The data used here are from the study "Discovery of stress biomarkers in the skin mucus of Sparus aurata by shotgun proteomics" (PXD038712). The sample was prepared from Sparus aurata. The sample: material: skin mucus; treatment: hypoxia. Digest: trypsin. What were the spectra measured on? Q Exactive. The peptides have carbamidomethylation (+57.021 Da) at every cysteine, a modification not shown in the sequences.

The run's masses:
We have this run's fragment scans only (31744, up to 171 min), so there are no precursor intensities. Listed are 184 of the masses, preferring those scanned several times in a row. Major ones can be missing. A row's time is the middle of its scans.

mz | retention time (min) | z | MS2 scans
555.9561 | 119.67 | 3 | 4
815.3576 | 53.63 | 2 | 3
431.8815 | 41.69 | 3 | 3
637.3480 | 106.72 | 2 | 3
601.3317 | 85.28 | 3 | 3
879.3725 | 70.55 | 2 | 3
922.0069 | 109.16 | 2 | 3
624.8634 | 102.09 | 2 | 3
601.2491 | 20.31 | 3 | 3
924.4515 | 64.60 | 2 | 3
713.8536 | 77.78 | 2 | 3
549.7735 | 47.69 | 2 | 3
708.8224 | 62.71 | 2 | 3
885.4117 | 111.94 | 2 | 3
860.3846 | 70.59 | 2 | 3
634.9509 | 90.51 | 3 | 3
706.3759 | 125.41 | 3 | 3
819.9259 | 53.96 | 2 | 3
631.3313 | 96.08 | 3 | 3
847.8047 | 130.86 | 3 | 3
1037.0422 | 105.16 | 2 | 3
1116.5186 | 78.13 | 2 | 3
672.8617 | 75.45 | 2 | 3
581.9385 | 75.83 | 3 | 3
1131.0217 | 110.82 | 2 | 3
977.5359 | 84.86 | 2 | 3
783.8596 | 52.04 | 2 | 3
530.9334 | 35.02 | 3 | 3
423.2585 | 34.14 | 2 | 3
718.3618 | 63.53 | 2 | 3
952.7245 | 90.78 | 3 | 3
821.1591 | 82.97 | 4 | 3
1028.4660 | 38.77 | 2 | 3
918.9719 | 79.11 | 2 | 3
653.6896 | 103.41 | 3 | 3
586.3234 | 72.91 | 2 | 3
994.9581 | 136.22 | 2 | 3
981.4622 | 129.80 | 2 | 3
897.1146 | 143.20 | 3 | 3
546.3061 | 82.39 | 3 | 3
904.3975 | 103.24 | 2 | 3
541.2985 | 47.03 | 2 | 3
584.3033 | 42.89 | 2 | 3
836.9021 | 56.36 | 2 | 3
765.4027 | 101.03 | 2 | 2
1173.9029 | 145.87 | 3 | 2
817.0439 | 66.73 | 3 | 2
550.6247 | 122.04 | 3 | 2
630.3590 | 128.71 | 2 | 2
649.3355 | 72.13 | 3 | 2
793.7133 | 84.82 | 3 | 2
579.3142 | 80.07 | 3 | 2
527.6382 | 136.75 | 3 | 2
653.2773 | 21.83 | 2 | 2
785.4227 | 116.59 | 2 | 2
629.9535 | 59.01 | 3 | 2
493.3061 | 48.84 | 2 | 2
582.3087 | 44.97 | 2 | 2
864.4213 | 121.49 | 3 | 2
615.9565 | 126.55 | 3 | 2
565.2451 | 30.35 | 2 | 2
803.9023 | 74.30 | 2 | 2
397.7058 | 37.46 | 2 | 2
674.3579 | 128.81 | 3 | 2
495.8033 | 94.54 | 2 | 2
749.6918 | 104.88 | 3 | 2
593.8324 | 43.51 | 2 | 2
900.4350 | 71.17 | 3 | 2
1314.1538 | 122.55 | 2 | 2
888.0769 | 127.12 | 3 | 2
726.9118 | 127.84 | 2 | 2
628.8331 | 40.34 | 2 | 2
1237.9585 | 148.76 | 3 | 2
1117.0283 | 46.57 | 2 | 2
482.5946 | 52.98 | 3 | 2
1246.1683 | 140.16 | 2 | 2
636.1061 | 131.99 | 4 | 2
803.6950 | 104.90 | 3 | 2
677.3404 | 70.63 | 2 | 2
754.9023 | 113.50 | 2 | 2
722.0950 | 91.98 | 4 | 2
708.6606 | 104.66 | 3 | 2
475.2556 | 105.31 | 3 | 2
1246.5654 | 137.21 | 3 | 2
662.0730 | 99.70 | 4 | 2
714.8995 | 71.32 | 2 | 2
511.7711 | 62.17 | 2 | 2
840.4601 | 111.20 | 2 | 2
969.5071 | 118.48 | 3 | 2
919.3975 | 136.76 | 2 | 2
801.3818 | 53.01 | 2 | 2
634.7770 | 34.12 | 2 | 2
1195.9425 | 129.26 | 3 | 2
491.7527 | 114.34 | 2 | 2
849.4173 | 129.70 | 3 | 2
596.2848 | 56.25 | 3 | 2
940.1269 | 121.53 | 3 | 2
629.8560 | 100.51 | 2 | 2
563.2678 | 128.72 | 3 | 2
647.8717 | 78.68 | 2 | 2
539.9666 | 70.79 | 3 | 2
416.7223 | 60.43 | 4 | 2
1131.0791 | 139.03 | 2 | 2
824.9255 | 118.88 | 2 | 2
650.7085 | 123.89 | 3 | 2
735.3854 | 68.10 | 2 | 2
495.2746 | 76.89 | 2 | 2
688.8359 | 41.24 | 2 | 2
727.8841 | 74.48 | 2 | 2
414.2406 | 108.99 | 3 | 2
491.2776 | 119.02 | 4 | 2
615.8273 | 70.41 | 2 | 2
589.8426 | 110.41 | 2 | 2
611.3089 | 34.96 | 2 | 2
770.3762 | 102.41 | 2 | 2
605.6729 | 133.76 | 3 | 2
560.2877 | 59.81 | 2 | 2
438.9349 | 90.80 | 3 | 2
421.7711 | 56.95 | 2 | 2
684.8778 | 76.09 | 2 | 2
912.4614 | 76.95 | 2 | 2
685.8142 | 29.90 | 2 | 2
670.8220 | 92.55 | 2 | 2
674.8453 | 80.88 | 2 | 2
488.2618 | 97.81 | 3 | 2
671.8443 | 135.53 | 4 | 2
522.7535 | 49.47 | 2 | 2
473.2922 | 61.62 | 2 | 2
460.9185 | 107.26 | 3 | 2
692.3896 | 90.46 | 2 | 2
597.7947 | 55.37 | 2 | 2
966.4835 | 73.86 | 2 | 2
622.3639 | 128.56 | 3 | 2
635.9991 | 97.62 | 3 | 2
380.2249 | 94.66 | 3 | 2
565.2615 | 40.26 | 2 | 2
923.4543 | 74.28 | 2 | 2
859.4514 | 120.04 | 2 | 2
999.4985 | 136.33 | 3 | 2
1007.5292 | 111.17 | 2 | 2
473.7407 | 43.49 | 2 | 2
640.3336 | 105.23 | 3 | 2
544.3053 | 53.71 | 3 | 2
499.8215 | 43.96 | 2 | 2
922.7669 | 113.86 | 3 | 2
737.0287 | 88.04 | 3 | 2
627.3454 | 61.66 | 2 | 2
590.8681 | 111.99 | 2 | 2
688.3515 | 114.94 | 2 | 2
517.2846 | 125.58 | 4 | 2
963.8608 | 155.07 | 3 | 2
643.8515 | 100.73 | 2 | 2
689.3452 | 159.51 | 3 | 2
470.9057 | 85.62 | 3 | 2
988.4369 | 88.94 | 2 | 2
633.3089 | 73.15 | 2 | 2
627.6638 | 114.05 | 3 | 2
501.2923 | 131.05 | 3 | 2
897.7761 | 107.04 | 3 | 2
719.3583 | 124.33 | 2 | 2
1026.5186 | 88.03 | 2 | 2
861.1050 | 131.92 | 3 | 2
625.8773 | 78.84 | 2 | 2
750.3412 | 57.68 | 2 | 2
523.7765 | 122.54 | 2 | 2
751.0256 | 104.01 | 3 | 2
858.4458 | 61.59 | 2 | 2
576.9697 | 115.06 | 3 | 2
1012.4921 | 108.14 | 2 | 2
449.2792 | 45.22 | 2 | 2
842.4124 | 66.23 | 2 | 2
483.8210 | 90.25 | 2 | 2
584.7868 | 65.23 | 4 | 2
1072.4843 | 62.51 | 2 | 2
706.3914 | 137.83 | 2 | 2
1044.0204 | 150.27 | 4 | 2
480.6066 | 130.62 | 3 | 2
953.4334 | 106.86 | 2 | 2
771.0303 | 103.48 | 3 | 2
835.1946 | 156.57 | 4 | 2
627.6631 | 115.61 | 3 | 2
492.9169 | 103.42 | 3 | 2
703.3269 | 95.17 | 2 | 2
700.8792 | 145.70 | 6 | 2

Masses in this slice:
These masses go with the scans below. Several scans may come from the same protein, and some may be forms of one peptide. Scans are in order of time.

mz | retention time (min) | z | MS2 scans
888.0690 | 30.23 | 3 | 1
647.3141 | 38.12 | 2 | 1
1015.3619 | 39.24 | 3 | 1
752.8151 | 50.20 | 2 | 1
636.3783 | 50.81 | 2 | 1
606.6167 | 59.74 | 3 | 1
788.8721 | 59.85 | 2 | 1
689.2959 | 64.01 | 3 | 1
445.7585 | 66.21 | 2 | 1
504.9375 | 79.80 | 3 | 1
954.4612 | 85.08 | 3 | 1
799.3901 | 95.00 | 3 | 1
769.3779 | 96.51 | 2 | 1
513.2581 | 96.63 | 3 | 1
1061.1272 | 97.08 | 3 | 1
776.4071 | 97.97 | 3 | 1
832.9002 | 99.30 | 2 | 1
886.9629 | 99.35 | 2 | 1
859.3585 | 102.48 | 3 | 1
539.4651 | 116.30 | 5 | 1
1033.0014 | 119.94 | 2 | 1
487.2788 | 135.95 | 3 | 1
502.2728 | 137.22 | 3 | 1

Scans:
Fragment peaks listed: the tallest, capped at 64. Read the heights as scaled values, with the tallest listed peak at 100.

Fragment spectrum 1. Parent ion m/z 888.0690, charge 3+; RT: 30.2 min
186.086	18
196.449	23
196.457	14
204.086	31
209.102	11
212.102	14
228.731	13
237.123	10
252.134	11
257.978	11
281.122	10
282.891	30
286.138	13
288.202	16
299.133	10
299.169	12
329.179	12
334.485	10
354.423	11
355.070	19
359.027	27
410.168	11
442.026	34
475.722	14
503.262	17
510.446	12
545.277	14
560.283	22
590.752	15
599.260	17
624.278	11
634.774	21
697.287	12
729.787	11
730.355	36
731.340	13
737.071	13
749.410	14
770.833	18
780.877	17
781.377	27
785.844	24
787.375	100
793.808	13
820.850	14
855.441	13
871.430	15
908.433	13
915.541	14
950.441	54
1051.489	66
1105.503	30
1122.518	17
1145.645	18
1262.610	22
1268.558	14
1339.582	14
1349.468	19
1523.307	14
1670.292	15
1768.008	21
Annotation: 545.28 -> y(4); 730.36 -> y(6) +GQ; 787.38 -> y(7) +G; 950.44 -> y(8) +Y; 475.72 -> y(8)++; 1051.49 -> y(9) +T; 1122.52 -> y(10) +A; 286.14 -> b(3) +IDG; 599.26 -> b(13)++; 1268.56 -> b(14) +A; 634.77 -> b(14)++; 1339.58 -> b(15) +A; 770.83 -> b(17)++ +NS; 1105.50 -> y(10)-NH3; 590.75 -> b(13)-NH3++; 186.09 -> internal-GAG
Plausible peptides:
1. IDGAGAGSHSSQEAANSATYGGQQQNR [highly likely]
Source protein: 5'-3' exoribonuclease 1 (XRN1, A0A671WIT7)

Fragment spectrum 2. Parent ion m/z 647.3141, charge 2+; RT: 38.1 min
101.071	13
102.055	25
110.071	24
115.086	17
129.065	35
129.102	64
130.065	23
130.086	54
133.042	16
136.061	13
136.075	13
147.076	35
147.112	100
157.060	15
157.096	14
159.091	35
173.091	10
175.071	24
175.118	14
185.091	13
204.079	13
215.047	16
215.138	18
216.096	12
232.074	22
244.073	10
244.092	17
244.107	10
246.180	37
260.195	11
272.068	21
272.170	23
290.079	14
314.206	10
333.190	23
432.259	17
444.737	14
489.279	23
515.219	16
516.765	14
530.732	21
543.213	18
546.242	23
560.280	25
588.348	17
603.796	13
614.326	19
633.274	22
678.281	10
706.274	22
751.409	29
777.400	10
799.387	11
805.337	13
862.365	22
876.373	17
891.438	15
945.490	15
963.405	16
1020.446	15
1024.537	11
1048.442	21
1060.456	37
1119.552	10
Annotation: 147.11 -> y(1) +K; 246.18 -> y(2) +V; 432.26 -> y(3) +W; 489.28 -> y(4) +G; 588.35 -> y(5) +V; 751.41 -> y(6) +Y; 444.74 -> y(7)++ +H; 945.49 -> y(8) +G; 516.77 -> y(9)++ +S; 1119.55 -> y(10) +S; 560.28 -> y(10)++; 603.80 -> y(11)++ +S; 175.07 -> b(2) +SS; 543.21 -> b(6); 706.27 -> b(7) +Y; 805.34 -> b(8) +V; 862.37 -> b(9) +G; 1048.44 -> b(10) +W; 129.10 -> y(1)-H2O; 130.09 -> y(1)-NH3; 157.06 -> b(2)-H2O; 244.09 -> b(3)-H2O; 147.08 -> a(2); 515.22 -> a(6); 678.28 -> a(7); 1020.45 -> a(10); 157.10 -> internal-VG; 244.11 -> internal-GW; 110.07 -> imm H; 136.08 -> imm Y; 159.09 -> imm W
Plausible peptides:
1. SSSSGHYVGWVK [almost certain]
Source protein: Ubiquitin carboxyl-terminal hydrolase (USP14, A0A671Y160)
Likely also present: ACPSGWSPCGGR (2+, m/z 646.27): 175.12 -> y(1); 232.07 -> b(2); 546.24 -> y(5); 633.27 -> y(6); 876.37 -> y(8); 963.41 -> y(9); 1060.46 -> y(10)

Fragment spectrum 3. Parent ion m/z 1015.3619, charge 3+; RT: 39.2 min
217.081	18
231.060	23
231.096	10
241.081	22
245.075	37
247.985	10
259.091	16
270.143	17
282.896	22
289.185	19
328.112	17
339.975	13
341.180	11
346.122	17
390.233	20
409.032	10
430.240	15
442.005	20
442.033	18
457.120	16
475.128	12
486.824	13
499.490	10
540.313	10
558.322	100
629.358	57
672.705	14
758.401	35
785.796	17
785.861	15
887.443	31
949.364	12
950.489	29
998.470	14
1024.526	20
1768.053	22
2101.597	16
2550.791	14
Annotation: no ion series assigned
Plausible peptides: unidentified

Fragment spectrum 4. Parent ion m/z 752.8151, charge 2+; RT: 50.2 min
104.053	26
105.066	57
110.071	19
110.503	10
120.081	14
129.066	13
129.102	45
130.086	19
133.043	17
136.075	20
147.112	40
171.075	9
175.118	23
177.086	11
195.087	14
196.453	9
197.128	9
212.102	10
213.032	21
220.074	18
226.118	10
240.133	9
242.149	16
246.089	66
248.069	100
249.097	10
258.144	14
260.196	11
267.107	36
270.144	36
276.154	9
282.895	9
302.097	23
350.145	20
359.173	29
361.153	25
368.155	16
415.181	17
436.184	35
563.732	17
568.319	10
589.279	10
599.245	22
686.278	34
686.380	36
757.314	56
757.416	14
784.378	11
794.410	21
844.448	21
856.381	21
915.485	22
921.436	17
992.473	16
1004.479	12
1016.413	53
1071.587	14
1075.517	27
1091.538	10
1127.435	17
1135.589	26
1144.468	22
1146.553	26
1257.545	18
Annotation: 147.11 -> y(1) +K; 276.15 -> y(2) +E; 436.18 -> y(3) +C; 599.25 -> y(4) +Y; 686.28 -> y(5) +S; 757.31 -> y(6) +A; 856.38 -> y(7) +V; 1016.41 -> y(8) +C; 1144.47 -> y(9) +Q; 1257.55 -> y(10) +L; 248.07 -> b(2) +SC; 361.15 -> b(3) +L; 129.10 -> y(1)-H2O; 130.09 -> y(1)-NH3; 258.14 -> y(2)-H2O; 1127.44 -> y(9)-NH3; 563.73 -> y(9)-H2O++; 220.07 -> a(2); 133.04 -> imm C(cam); 136.08 -> imm Y
Plausible peptides:
1. SCLQCVASYCEK [almost certain]
Source protein: Tripartite motif-containing protein 16-like (LOC115567801, A0A671VHI4)

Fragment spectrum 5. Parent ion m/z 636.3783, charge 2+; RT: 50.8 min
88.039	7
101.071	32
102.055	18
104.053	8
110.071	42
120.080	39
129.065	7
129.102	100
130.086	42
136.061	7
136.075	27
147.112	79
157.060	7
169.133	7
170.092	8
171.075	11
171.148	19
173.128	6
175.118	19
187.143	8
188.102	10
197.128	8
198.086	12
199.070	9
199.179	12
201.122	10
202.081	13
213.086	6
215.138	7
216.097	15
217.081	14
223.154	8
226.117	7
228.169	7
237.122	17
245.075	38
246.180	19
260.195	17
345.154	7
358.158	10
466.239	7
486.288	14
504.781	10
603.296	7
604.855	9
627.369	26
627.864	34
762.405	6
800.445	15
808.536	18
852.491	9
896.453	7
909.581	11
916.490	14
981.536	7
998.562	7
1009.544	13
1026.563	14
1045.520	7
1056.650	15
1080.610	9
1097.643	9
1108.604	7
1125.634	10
Annotation: 147.11 -> y(1) +K; 246.18 -> y(2) +V; 808.54 -> y(7); 909.58 -> y(8) +T; 1056.65 -> y(9) +F; 216.10 -> b(2) +QS; 1026.56 -> b(9); 1125.63 -> b(10) +V; 129.10 -> y(1)-H2O; 130.09 -> y(1)-NH3; 228.17 -> y(2)-H2O; 198.09 -> b(2)-H2O; 199.07 -> b(2)-NH3; 345.15 -> b(3)-H2O; 896.45 -> b(8)-NH3; 1009.54 -> b(9)-NH3; 504.78 -> b(9)-H2O++; 1108.60 -> b(10)-NH3; 101.07 -> a(1); 188.10 -> a(2); 1097.64 -> a(10); 627.37 -> prec-H2O++; 627.86 -> prec-NH3++; 169.13 -> internal-PV-CO; 197.13 -> internal-PV; 120.08 -> imm F
Plausible peptides:
1. QSFTPRPVLVK [almost certain]
Source protein: a variant or close relative of Tripartite motif-containing protein 16-like (LOC115567801, A0A671VHI4)

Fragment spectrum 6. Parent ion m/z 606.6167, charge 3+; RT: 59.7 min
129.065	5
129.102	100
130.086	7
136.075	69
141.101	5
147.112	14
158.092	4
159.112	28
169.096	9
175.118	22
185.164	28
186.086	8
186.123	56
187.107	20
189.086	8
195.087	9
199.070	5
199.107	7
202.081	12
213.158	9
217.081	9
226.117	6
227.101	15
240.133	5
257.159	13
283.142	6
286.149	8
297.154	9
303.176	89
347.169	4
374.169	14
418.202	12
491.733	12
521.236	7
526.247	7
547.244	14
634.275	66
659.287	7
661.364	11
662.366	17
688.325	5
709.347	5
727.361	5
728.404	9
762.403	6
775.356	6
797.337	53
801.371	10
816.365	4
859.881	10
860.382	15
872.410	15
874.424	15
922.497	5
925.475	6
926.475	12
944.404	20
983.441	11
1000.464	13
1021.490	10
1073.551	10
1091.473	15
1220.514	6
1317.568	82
Annotation: 175.12 -> y(1) +R; 303.18 -> y(2) +Q; 418.20 -> y(3) +D; 547.24 -> y(4) +E; 634.28 -> y(5) +S; 797.34 -> y(6) +Y; 944.40 -> y(7) +F; 1091.47 -> y(8) +F; 1220.51 -> y(9) +E; 1317.57 -> y(10) +P; 659.29 -> y(10)++; 816.37 -> y(13)++ +EGK; 859.88 -> y(14)++ +S; 187.11 -> b(2) +VS; 727.36 -> b(7); 874.42 -> b(8) +F; 1021.49 -> b(9) +F; 158.09 -> y(1)-NH3; 286.15 -> y(2)-NH3; 169.10 -> b(2)-H2O; 709.35 -> b(7)-H2O; 159.11 -> a(2); 186.12 -> internal-GK; 189.09 -> internal-SE-CO; 199.07 -> internal-SE-H2O; 199.11 -> internal-PE-CO; 217.08 -> internal-SE; 227.10 -> internal-PE; 374.17 -> internal-PEF; 521.24 -> internal-PEFF; 136.08 -> imm Y; 860.38 -> y(14)++ isotope
Plausible peptides:
1. VSEGKPEFFYSEDQR [almost certain]
Source protein: Family with sequence similarity 83 member G (FAM83G, A0A671V3V3)

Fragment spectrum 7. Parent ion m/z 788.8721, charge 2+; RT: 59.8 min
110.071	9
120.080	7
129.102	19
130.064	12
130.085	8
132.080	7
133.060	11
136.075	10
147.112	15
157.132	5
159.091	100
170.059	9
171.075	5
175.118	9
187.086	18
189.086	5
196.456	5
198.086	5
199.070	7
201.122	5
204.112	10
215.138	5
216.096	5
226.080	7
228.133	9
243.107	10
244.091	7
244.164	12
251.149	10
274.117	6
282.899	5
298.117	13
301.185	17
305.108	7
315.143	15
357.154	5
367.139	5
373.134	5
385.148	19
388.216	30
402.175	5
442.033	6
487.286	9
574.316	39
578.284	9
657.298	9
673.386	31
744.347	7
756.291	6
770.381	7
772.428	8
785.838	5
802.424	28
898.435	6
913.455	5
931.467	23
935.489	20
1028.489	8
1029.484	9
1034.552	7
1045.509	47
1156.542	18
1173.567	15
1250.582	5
Annotation: no ion series assigned
Plausible peptides: unassigned

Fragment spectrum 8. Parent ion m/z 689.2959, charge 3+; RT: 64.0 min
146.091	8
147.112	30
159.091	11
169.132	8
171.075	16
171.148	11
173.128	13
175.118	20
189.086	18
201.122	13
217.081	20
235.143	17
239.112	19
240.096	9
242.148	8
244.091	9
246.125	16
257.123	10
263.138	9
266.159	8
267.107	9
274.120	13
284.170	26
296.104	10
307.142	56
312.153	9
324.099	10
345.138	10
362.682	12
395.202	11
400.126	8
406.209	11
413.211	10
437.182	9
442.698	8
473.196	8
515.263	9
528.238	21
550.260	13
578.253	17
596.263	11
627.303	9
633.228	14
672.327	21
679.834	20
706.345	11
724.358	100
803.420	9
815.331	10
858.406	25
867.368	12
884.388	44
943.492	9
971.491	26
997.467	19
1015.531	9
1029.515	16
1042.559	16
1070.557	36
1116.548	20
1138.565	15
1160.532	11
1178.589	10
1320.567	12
Annotation: 147.11 -> y(1) +K; 284.17 -> y(2) +H; 413.21 -> y(3) +E; 528.24 -> y(4) +D; 627.30 -> y(5) +V; 724.36 -> y(6) +P; 362.68 -> y(6)++; 884.39 -> y(7) +C; 442.70 -> y(7)++; 997.47 -> y(8) +L; 1160.53 -> y(9) +Y; 1320.57 -> y(10) +C; 217.08 -> b(2) +TD; 345.14 -> b(3) +Q; 473.20 -> b(4) +Q; 633.23 -> b(5) +C; 266.16 -> y(2)-H2O; 395.20 -> y(3)-H2O; 706.35 -> y(6)-H2O; 867.37 -> y(7)-NH3; 189.09 -> a(2); 312.15 -> internal-PVD; 437.18 -> internal-ICY; 578.25 -> internal-PVDEH
Plausible peptides:
1. TDQQCICYLCPVDEHK [almost certain]
Source protein: a variant or close relative of Tripartite motif-containing protein 16-like (LOC115567801, A0A671VHI4)

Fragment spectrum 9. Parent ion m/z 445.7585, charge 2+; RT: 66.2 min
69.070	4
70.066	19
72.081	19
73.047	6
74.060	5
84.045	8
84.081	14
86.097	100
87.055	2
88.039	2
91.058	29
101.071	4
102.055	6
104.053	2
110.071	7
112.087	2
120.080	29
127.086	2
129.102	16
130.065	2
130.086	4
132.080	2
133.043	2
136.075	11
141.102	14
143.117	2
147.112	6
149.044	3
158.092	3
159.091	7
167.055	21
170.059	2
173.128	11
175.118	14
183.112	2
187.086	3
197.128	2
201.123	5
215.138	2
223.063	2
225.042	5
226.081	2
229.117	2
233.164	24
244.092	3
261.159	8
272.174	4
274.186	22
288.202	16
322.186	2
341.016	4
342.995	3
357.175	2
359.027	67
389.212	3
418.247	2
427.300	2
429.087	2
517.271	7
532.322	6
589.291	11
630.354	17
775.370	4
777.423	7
Annotation: 175.12 -> y(1) +R; 274.19 -> y(2) +V; 389.21 -> y(3) +D; 517.27 -> y(4) +Q; 630.35 -> y(5) +L; 777.42 -> y(6) +F; 261.16 -> b(2) +IF; 158.09 -> y(1)-NH3; 233.16 -> a(2); 244.09 -> internal-QD; 357.18 -> internal-LQD; 72.08 -> imm V; 84.05 -> imm Q-NH3; 86.10 -> imm L/I; 88.04 -> imm D; 101.07 -> imm Q; 112.09 -> imm R-NH3; 120.08 -> imm F
Plausible peptides:
1. IFLQDVR [almost certain]
Source protein: Ferritin (fth1a, A0A671TR55)

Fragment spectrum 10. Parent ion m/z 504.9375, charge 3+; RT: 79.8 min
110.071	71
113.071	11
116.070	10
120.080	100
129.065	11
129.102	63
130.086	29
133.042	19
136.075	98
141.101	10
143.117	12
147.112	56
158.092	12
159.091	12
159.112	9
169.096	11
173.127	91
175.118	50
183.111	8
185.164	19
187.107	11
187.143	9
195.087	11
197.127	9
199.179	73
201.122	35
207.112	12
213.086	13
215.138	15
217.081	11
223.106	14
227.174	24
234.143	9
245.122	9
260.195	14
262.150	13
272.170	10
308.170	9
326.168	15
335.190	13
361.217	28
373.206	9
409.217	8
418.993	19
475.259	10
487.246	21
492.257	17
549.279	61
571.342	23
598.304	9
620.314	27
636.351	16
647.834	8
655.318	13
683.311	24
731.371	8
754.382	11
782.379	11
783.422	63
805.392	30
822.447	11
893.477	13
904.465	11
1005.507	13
Annotation: 175.12 -> y(1) +R; 262.15 -> y(2) +S; 361.22 -> y(3) +V; 492.26 -> y(4) +M; 549.28 -> y(5) +G; 620.31 -> y(6) +A; 805.39 -> y(9) +GGA; 904.47 -> y(10) +V; 1005.51 -> y(11) +T; 201.12 -> b(2) +SL; 822.45 -> b(9); 893.48 -> b(10) +A; 158.09 -> y(1)-NH3; 245.12 -> y(2)-NH3; 647.83 -> y(14)-H2O++; 183.11 -> b(2)-H2O; 173.13 -> a(2); 308.17 -> internal-LGH; 409.22 -> internal-LGHT; 110.07 -> imm H
Plausible peptides:
1. SLLGHTVGGAAGMVSR [almost certain]
Source protein: Vacuolar protein sorting 13 homolog C (VPS13C, A0A671VVB0)

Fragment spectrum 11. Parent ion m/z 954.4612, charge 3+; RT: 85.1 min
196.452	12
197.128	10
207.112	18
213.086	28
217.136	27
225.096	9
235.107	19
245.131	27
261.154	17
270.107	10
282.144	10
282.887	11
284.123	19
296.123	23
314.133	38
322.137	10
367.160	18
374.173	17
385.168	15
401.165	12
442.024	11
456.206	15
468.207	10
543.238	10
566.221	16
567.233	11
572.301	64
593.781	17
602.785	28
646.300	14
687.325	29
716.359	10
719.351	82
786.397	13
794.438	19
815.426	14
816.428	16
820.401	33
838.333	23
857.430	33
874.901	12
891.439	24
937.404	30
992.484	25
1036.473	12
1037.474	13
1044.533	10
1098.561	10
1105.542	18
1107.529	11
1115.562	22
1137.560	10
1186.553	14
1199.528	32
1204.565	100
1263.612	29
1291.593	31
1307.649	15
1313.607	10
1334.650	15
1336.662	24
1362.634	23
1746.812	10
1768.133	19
Annotation: 719.35 -> y(7); 820.40 -> y(8) +T; 891.44 -> y(9) +A; 992.48 -> y(10) +T; 1204.57 -> y(12) +PD; 602.79 -> y(12)++; 1291.59 -> y(13) +S; 646.30 -> y(13)++; 1362.63 -> y(14) +A; 235.11 -> b(2) +AY; 322.14 -> b(3) +S; 716.36 -> b(7); 815.43 -> b(8) +V; 1044.53 -> b(10) +QT; 1115.56 -> b(11) +A; 1186.55 -> y(12)-H2O; 593.78 -> y(12)-H2O++; 207.11 -> a(2); 282.14 -> internal-SPP; 284.12 -> internal-APD; 296.12 -> internal-PDT-H2O; 314.13 -> internal-PDT; 385.17 -> internal-TAPD; 401.17 -> internal-SPDT; 456.21 -> internal-PDTAA; 543.24 -> internal-PDTAAS
Plausible peptides:
1. AYSPPSLVQTAPDTAASPDTATPTSDATK [almost certain]
Source protein: Sterile alpha motif domain containing 4B (SAMD4B, A0A671UN03)
Likely also present: TDQSYLYVVSNAGCSDK (2+, m/z 953.93): 566.22 -> y(5); 838.33 -> y(8); 937.40 -> y(9); 1036.47 -> y(10); 1199.53 -> y(11)

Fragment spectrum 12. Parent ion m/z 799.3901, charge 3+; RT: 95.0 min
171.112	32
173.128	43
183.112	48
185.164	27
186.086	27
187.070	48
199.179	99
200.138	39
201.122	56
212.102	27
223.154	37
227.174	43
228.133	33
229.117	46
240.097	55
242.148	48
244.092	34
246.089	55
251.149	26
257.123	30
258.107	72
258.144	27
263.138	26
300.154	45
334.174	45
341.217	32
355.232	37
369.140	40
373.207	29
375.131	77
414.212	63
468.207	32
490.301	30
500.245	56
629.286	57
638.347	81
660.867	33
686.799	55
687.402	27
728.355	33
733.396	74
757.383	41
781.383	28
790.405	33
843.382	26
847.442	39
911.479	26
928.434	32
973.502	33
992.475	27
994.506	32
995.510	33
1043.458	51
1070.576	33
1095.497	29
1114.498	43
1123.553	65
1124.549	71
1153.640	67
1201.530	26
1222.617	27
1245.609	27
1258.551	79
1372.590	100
Annotation: 500.25 -> y(4); 629.29 -> y(5) +E; 728.36 -> y(6) +V; 928.43 -> y(8) +EA; 1043.46 -> y(9) +D; 1114.50 -> y(10) +A; 1201.53 -> y(11) +S; 1258.55 -> y(12) +G; 1372.59 -> y(13) +N; 686.80 -> y(13)++; 843.38 -> y(16)++ +EAI; 227.17 -> b(2) +LL; 355.23 -> b(3) +Q; 911.48 -> b(8); 258.14 -> y(2)-H2O; 781.38 -> y(7)-H2O; 199.18 -> a(2); 300.15 -> internal-VEA
Plausible peptides:
1. LLQQEVEAINGSADEAVEHSEK [almost certain]
Source protein: a variant or close relative of Tripartite motif-containing protein 16-like (LOC115567801, A0A671VHI4)
Likely also present: MNEVEFNPQFVSR (2+, m/z 798.88): 246.09 -> b(2); 375.13 -> b(3); 733.40 -> y(6); 847.44 -> y(7); 994.51 -> y(8); 1123.55 -> y(9); 1222.62 -> y(10)

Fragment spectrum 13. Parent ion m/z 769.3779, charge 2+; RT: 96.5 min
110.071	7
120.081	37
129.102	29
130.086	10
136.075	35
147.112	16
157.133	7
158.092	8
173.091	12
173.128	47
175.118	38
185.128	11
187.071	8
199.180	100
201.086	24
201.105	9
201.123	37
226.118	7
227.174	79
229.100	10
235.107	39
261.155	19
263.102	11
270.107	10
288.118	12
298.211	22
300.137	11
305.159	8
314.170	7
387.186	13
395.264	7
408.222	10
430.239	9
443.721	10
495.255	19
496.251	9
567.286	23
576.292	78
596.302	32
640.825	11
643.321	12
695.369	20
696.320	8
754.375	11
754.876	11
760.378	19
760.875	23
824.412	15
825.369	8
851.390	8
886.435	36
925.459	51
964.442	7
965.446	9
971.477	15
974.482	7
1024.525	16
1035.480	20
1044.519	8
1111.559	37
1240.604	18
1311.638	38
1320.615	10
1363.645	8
Annotation: 175.12 -> y(1) +R; 496.25 -> y(4) +SSF; 567.29 -> y(5) +A; 825.37 -> y(7) +EE; 576.29 -> y(10)++ +VAR; 201.12 -> b(2) +SL; 387.19 -> b(4) +AD; 971.48 -> b(9); 1363.65 -> b(13); 158.09 -> y(1)-NH3; 305.16 -> y(2)-NH3; 964.44 -> y(8)-NH3; 1035.48 -> y(9)-NH3; 1320.62 -> y(12)-NH3; 173.13 -> a(2); 760.38 -> prec-H2O++; 760.88 -> prec-NH3++; 270.11 -> internal-EAS-H2O; 288.12 -> internal-EAS; 120.08 -> imm F; 965.45 -> y(8)-NH3 isotope
Plausible peptides:
1. SLADVAREEASSFR [highly likely]
Source protein: Proteasome subunit alpha type (PSMA3, A0A671YKE2)

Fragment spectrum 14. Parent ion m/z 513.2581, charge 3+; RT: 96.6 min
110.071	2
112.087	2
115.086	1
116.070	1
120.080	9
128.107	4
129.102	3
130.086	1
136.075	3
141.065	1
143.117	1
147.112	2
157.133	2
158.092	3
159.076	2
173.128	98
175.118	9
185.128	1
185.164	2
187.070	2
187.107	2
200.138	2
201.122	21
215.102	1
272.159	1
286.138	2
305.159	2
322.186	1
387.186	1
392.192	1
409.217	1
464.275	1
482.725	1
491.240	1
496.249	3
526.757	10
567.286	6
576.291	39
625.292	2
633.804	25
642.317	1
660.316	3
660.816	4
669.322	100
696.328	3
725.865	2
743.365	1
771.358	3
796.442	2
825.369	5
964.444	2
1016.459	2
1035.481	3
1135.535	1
Same neutral mass as scan 13, in a different charge state and at about the same time. Shared peaks include that scan's b(2), b(4), y(1), y(4), y(5), y(7) and y(10)++.
Annotation: 175.12 -> y(1) +R; 322.19 -> y(2) +F; 409.22 -> y(3) +S; 496.25 -> y(4) +S; 567.29 -> y(5) +A; 696.33 -> y(6) +E; 825.37 -> y(7) +E; 491.24 -> y(8)++ +R; 526.76 -> y(9)++ +A; 576.29 -> y(10)++ +V; 633.80 -> y(11)++ +D; 669.32 -> y(12)++ +A; 725.87 -> y(13)++ +L; 201.12 -> b(2) +SL; 272.16 -> b(3) +A; 387.19 -> b(4) +D; 158.09 -> y(1)-NH3; 305.16 -> y(2)-NH3; 392.19 -> y(3)-NH3; 964.44 -> y(8)-NH3; 482.73 -> y(8)-NH3++; 1035.48 -> y(9)-NH3; 625.29 -> y(11)-NH3++; 660.32 -> y(12)-H2O++; 660.82 -> y(12)-NH3++; 173.13 -> a(2); 141.07 -> internal-AS-H2O; 157.13 -> internal-LA-CO; 159.08 -> internal-AS; 185.13 -> internal-LA; 187.07 -> internal-AD; 187.11 -> internal-DV-CO; 215.10 -> internal-DV; 286.14 -> internal-ADV; 112.09 -> imm R-NH3; 120.08 -> imm F
Plausible peptides:
1. SLADVAREEASSFR [almost certain]
Source protein: Proteasome subunit alpha type (PSMA3, A0A671YKE2)

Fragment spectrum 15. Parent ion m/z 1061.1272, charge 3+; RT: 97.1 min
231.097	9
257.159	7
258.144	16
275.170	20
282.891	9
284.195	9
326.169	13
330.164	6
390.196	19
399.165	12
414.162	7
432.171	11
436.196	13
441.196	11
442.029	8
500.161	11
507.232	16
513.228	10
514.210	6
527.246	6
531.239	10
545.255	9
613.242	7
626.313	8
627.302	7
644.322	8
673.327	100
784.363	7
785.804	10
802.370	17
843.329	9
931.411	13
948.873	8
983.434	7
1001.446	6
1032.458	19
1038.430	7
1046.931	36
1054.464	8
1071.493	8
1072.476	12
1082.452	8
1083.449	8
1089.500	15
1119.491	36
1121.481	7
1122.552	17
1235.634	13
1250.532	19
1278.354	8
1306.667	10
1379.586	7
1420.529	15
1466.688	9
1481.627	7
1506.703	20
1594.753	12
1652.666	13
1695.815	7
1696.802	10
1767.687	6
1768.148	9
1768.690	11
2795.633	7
Annotation: 275.17 -> y(2) +QK; 390.20 -> y(3) +D; 673.33 -> y(5) +PW; 802.37 -> y(6) +E; 931.41 -> y(7) +E; 1032.46 -> y(8) +T; 1119.49 -> y(9) +S; 1250.53 -> y(10) +M; 1652.67 -> y(14); 1767.69 -> y(15) +N(deam); 948.87 -> y(16)++ +E; 1046.93 -> y(18)++ +PV; 1082.45 -> y(19)++ +A; 545.26 -> b(5); 644.32 -> b(6) +V; 1089.50 -> b(11); 257.16 -> y(2)-H2O; 258.14 -> y(2)-NH3; 784.36 -> y(6)-H2O; 527.25 -> b(5)-H2O; 626.31 -> b(6)-H2O; 627.30 -> b(6)-NH3; 1001.45 -> b(10)-NH3; 1071.49 -> b(11)-H2O; 1072.48 -> b(11)-NH3; 231.10 -> internal-TE; 326.17 -> internal-PVE; 330.16 -> internal-TEV; 399.17 -> internal-PWD; 432.17 -> internal-SNTE; 441.20 -> internal-PVEN(deam); 613.24 -> internal-PVEN(deam)GD; 1768.69 -> y(15) isotope
Plausible peptides:
1. ISNTEVSESAAPVEN(deam)GDTEMSTEEPWDQK [almost certain]
Source protein: G1 to S phase transition 1, like (gspt1l, A0A671V5N6)

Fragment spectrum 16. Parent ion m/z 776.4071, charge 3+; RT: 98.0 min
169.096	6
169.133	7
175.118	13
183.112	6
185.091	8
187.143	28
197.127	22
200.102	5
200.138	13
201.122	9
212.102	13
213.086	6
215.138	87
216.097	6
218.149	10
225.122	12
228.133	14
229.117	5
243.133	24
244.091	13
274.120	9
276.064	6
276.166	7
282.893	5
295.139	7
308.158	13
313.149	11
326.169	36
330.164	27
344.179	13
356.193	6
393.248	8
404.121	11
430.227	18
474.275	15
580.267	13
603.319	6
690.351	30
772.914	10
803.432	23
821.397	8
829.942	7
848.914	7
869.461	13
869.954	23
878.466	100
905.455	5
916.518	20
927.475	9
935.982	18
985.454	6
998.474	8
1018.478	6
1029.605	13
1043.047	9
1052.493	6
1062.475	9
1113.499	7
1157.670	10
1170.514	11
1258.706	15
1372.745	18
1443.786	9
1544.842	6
Annotation: 474.28 -> y(4); 603.32 -> y(5) +E; 690.35 -> y(6) +S; 803.43 -> y(7) +L; 916.52 -> y(8) +L; 1029.61 -> y(9) +L; 1157.67 -> y(10) +Q; 1258.71 -> y(11) +T; 1372.75 -> y(12) +N; 1443.79 -> y(13) +A; 1544.84 -> y(14) +T; 772.91 -> y(14)++; 829.94 -> y(15)++ +N; 878.47 -> y(16)++ +P; 935.98 -> y(17)++ +D; 1043.05 -> y(19)++ +TL; 243.13 -> b(2) +EI; 344.18 -> b(3) +T; 869.46 -> y(16)-H2O++; 869.95 -> y(16)-NH3++; 927.48 -> y(17)-NH3++; 225.12 -> b(2)-H2O; 326.17 -> b(3)-H2O; 1052.49 -> b(10)-NH3; 215.14 -> a(2); 183.11 -> internal-LS-H2O; 185.09 -> internal-DP-CO; 201.12 -> internal-LS; 212.10 -> internal-PN; 213.09 -> internal-DP; 216.10 -> internal-NT; 229.12 -> internal-LD; 295.14 -> internal-PNT-H2O; 313.15 -> internal-PNT; 330.16 -> internal-TLD
Plausible peptides:
1. EITLDPNTANTQLLLSEGNRK [highly likely]
Source protein: a variant or close relative of Tripartite motif-containing protein 16-like (LOC115567801, A0A671VHI4)

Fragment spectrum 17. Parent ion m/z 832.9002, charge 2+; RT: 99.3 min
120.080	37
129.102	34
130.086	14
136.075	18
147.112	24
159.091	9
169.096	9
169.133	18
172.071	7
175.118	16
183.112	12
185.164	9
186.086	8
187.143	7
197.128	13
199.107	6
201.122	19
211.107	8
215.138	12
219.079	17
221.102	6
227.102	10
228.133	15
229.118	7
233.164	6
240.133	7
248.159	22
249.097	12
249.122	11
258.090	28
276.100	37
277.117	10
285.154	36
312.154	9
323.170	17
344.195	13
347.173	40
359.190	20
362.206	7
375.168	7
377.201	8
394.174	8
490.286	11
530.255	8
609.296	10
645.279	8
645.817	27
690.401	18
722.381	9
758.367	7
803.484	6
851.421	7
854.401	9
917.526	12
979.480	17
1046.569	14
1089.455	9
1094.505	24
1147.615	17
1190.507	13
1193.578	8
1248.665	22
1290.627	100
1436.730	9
Annotation: 175.12 -> y(1) +R; 609.30 -> y(5); 722.38 -> y(6) +L; 851.42 -> y(7) +E; 979.48 -> y(8) +Q; 1094.51 -> y(9) +D; 1193.58 -> y(10) +V; 1290.63 -> y(11) +P; 645.82 -> y(11)++; 219.08 -> b(2) +MS; 276.10 -> b(3) +G; 375.17 -> b(4) +V; 758.37 -> y(14)-H2O++; 258.09 -> b(3)-H2O; 347.17 -> a(4); 312.15 -> internal-PVD; 120.08 -> imm F
Plausible peptides:
1. MSGVPVDQELAFTDR [almost certain]
Source protein: Geranylgeranyl transferase type-2 subunit alpha (RABGGTA, A0A671TXI9)

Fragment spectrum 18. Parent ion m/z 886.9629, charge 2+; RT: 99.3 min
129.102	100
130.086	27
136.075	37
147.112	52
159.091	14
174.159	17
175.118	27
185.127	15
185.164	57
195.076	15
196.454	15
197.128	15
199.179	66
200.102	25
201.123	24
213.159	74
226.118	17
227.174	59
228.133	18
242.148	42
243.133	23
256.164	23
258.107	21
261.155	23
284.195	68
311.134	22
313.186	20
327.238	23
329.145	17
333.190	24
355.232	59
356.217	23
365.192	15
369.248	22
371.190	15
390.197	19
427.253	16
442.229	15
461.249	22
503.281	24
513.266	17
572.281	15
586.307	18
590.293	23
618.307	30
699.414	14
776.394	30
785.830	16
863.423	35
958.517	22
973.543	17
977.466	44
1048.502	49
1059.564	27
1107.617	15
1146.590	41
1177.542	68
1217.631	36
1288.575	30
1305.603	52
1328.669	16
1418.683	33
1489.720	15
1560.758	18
Annotation: 147.11 -> y(1) +K; 333.19 -> y(2) +W; 461.25 -> y(3) +Q; 590.29 -> y(4) +E; 776.39 -> y(6) +SV; 863.42 -> y(7) +S; 977.47 -> y(8) +N; 1048.50 -> y(9) +A; 1177.54 -> y(10) +E; 1305.60 -> y(11) +Q; 1418.68 -> y(12) +L; 1489.72 -> y(13) +A; 1560.76 -> y(14) +A; 213.16 -> b(2) +LV; 284.20 -> b(3) +A; 355.23 -> b(4) +A; 129.10 -> y(1)-H2O; 130.09 -> y(1)-NH3; 572.28 -> y(4)-H2O; 1288.58 -> y(11)-NH3; 185.16 -> a(2); 327.24 -> a(4); 185.13 -> internal-AL; 242.15 -> internal-LQ; 256.16 -> internal-AAL; 258.11 -> internal-QE; 311.13 -> internal-QEA-H2O; 313.19 -> internal-ALQ; 329.15 -> internal-QEA; 371.19 -> internal-LQE; 442.23 -> internal-ALQE; 159.09 -> imm W
Plausible peptides:
1. LVAALQEANSSVEQWK [almost certain]
Source protein: Homer scaffold protein 3b (HOMER3, A0A671V6Z7)

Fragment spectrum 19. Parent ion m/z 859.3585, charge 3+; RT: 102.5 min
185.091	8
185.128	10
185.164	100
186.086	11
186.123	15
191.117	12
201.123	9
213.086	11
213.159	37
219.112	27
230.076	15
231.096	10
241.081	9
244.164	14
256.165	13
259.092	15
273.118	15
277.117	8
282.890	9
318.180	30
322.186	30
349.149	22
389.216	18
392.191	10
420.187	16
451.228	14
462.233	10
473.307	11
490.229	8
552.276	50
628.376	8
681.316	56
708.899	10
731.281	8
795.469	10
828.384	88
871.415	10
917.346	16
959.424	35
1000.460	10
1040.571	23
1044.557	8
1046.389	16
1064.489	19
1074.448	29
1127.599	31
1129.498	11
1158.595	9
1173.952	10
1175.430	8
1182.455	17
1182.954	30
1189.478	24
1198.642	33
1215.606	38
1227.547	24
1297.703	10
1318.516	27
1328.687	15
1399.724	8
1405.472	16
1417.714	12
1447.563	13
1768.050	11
Annotation: 322.19 -> y(2) +FR; 451.23 -> y(3) +E; 552.28 -> y(4) +T; 681.32 -> y(5) +E; 828.38 -> y(6) +F; 959.42 -> y(7) +M; 1074.45 -> y(8) +D; 1189.48 -> y(9) +D; 1318.52 -> y(10) +E; 1447.56 -> y(11) +E; 1182.46 -> y(20)++; 213.16 -> b(2) +VI; 871.42 -> b(9); 1000.46 -> b(10) +E; 1129.50 -> b(11) +E; 1173.95 -> y(20)-NH3++; 185.16 -> a(2); 186.12 -> internal-GK; 213.09 -> internal-ET-H2O; 231.10 -> internal-ET; 241.08 -> internal-EE-H2O; 259.09 -> internal-EE; 277.12 -> internal-FE; 1182.95 -> y(20)++ isotope
Plausible peptides:
1. VIGEGKGDDEEEEDDMFETEFR [almost certain]
Source protein: 5'-3' exoribonuclease 1 (XRN1, A0A671WIT7)
Likely also present: GGDFLYSDQEVEVMK (2+, m/z 858.89): 230.08 -> b(3); 490.23 -> b(5); 1064.49 -> y(9); 1227.55 -> y(10)

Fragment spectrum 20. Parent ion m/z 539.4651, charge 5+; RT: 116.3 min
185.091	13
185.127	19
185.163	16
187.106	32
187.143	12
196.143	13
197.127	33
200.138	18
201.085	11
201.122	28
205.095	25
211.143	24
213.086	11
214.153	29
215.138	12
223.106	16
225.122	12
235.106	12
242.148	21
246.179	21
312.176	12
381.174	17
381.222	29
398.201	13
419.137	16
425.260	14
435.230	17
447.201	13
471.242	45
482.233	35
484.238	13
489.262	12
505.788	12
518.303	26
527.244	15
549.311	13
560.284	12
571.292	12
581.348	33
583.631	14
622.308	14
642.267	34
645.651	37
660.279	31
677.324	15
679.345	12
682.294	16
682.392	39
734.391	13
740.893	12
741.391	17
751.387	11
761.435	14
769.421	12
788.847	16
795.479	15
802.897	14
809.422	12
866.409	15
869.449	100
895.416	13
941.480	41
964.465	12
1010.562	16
Annotation: 246.18 -> y(2) +VK; 761.44 -> y(6); 381.22 -> y(6)++; 740.89 -> y(12)++; 809.42 -> y(13)++ +H; 583.63 -> y(14)+++ +M; 645.65 -> y(16)+++ +AD; 242.15 -> b(2) +QI; 660.28 -> b(6); 225.12 -> b(2)-NH3; 398.20 -> b(4)-H2O; 527.24 -> b(5)-H2O; 642.27 -> b(6)-H2O; 214.15 -> a(2); 419.14 -> internal-SSED; 741.39 -> y(12)++ isotope
Plausible peptides:
1. QISSEDVADMHNILSEYHQHIVK [highly likely]
Source protein: Phosphatidylinositol 5-phosphate 4-kinase type-2 gamma (PIP4K2C, A0A671VAG0)
Likely also present: FGAESLSQLTGVLHR (3+, m/z 538.96): 205.10 -> b(2); 312.18 -> y(2); 425.26 -> y(3); 581.35 -> y(5); 682.39 -> y(6); 795.48 -> y(7); 1010.56 -> y(9)

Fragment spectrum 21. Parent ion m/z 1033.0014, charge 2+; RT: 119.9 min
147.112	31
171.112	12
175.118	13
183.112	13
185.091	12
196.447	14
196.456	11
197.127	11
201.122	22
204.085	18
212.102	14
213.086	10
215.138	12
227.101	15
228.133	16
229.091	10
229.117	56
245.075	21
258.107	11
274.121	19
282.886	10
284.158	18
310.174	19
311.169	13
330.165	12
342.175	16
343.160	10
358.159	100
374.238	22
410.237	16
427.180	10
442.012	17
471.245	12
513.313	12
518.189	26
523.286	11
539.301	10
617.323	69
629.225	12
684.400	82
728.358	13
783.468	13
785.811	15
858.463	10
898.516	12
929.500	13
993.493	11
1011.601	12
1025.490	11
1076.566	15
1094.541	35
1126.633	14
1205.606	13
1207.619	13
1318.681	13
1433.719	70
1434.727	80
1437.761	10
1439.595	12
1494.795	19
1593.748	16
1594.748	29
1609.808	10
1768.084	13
Annotation: no ion series assigned
Plausible peptides: unassigned

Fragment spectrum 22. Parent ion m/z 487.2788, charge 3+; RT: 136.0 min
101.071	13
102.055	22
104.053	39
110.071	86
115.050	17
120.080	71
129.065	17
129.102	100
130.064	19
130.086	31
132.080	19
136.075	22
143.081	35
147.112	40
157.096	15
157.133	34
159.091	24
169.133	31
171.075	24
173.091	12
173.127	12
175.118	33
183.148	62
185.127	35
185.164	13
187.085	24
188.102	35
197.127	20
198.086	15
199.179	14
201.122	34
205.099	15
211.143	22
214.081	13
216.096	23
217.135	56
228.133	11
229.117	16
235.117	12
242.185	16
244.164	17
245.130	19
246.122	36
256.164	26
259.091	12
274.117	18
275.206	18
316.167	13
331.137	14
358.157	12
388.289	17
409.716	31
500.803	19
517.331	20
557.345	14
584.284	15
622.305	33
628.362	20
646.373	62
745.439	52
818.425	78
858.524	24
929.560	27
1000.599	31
Annotation: 147.11 -> y(1) +K; 275.21 -> y(2) +K; 388.29 -> y(3) +L; 517.33 -> y(4) +E; 646.37 -> y(5) +E; 745.44 -> y(6) +V; 858.52 -> y(7) +L; 929.56 -> y(8) +A; 1000.60 -> y(9) +A; 500.80 -> y(9)++; 557.35 -> y(10)++ +L; 216.10 -> b(2) +NT; 129.10 -> y(1)-H2O; 130.09 -> y(1)-NH3; 628.36 -> y(5)-H2O; 198.09 -> b(2)-H2O; 584.28 -> b(6)-H2O; 188.10 -> a(2); 256.16 -> internal-LAA; 316.17 -> internal-MLA; 358.16 -> internal-VEE; 102.06 -> imm E; 104.05 -> imm M
Plausible peptides:
1. NTMLAALVEELKK [almost certain]
Source protein: a variant or close relative of Tripartite motif-containing protein 16-like (LOC115567801, A0A671VHI4)

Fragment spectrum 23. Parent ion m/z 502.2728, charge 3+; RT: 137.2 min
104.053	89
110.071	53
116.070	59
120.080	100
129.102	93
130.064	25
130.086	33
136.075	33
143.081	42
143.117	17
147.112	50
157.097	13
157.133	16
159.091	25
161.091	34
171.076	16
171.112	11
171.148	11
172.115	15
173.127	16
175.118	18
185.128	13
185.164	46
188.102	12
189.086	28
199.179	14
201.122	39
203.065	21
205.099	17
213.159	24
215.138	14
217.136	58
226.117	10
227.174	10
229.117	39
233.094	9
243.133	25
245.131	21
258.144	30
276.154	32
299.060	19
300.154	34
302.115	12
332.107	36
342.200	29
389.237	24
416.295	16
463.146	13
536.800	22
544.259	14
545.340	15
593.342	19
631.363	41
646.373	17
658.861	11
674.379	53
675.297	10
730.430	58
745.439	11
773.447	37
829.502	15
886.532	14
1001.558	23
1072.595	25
Annotation: 147.11 -> y(1) +K; 416.30 -> y(3) +LR; 545.34 -> y(4) +E; 674.38 -> y(5) +E; 773.45 -> y(6) +V; 886.53 -> y(7) +L; 1001.56 -> y(8) +D; 1072.60 -> y(9) +A; 536.80 -> y(9)++; 593.34 -> y(10)++ +L; 658.86 -> y(11)++ +M; 189.09 -> b(2) +ST; 129.10 -> y(1)-H2O; 130.09 -> y(1)-NH3; 171.08 -> b(2)-H2O; 302.12 -> b(3)-H2O; 161.09 -> a(2); 300.15 -> internal-LAD; 342.20 -> internal-LVE; 104.05 -> imm M
Plausible peptides:
1. STMLADLVEELRK [almost certain]
Source protein: a variant or close relative of Tripartite motif-containing protein 16-like (LOC115567801, A0A671VHI4)

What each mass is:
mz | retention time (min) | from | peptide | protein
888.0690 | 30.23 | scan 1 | IDGAGAGSHSSQEAANSATYGGQQQNR | XRN1
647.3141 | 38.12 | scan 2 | SSSSGHYVGWVK | USP14
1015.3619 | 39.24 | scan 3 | not assigned | -
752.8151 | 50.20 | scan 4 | SCLQCVASYCEK | Tripartite motif-containing protein 16-like (A0A671VHI4)
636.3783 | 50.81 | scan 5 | QSFTPRPVLVK | a variant or close relative of Tripartite motif-containing protein 16-like (A0A671VHI4)
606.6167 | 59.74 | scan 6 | VSEGKPEFFYSEDQR | FAM83G
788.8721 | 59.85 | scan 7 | not assigned | -
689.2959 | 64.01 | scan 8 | TDQQCICYLCPVDEHK | a variant or close relative of Tripartite motif-containing protein 16-like (A0A671VHI4)
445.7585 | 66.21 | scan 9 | IFLQDVR | fth1a
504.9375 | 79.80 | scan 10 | SLLGHTVGGAAGMVSR | VPS13C
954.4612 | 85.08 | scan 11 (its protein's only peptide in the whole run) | AYSPPSLVQTAPDTAASPDTATPTSDATK | SAMD4B (rests on one peptide)
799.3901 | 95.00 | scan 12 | LLQQEVEAINGSADEAVEHSEK | a variant or close relative of Tripartite motif-containing protein 16-like (A0A671VHI4)
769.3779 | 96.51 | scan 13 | SLADVAREEASSFR | PSMA3
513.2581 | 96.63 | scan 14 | SLADVAREEASSFR | PSMA3
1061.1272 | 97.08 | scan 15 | ISNTEVSESAAPVEN(deam)GDTEMSTEEPWDQK | gspt1l
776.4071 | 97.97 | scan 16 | EITLDPNTANTQLLLSEGNRK | a variant or close relative of Tripartite motif-containing protein 16-like (A0A671VHI4)
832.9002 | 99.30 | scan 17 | MSGVPVDQELAFTDR | RABGGTA
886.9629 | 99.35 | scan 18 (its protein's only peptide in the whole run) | LVAALQEANSSVEQWK | HOMER3 (rests on one peptide)
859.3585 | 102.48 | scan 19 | VIGEGKGDDEEEEDDMFETEFR | XRN1
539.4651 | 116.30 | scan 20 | QISSEDVADMHNILSEYHQHIVK | PIP4K2C
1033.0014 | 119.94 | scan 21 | not assigned | -
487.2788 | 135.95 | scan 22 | NTMLAALVEELKK | a variant or close relative of Tripartite motif-containing protein 16-like (A0A671VHI4)
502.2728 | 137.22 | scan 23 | STMLADLVEELRK | a variant or close relative of Tripartite motif-containing protein 16-like (A0A671VHI4)

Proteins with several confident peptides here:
- Scans 1 and 19: 2 peptides of 5'-3' exoribonuclease 1 (XRN1, A0A671WIT7). These scans cover residues 400-421 and 1325-1351 of its 1658 residues.
- Scans 4, 5, 8, 12, 16, 22 and 23: 7 peptides of Tripartite motif-containing protein 16-like (LOC115567801, A0A671VHI4) or of its close relatives.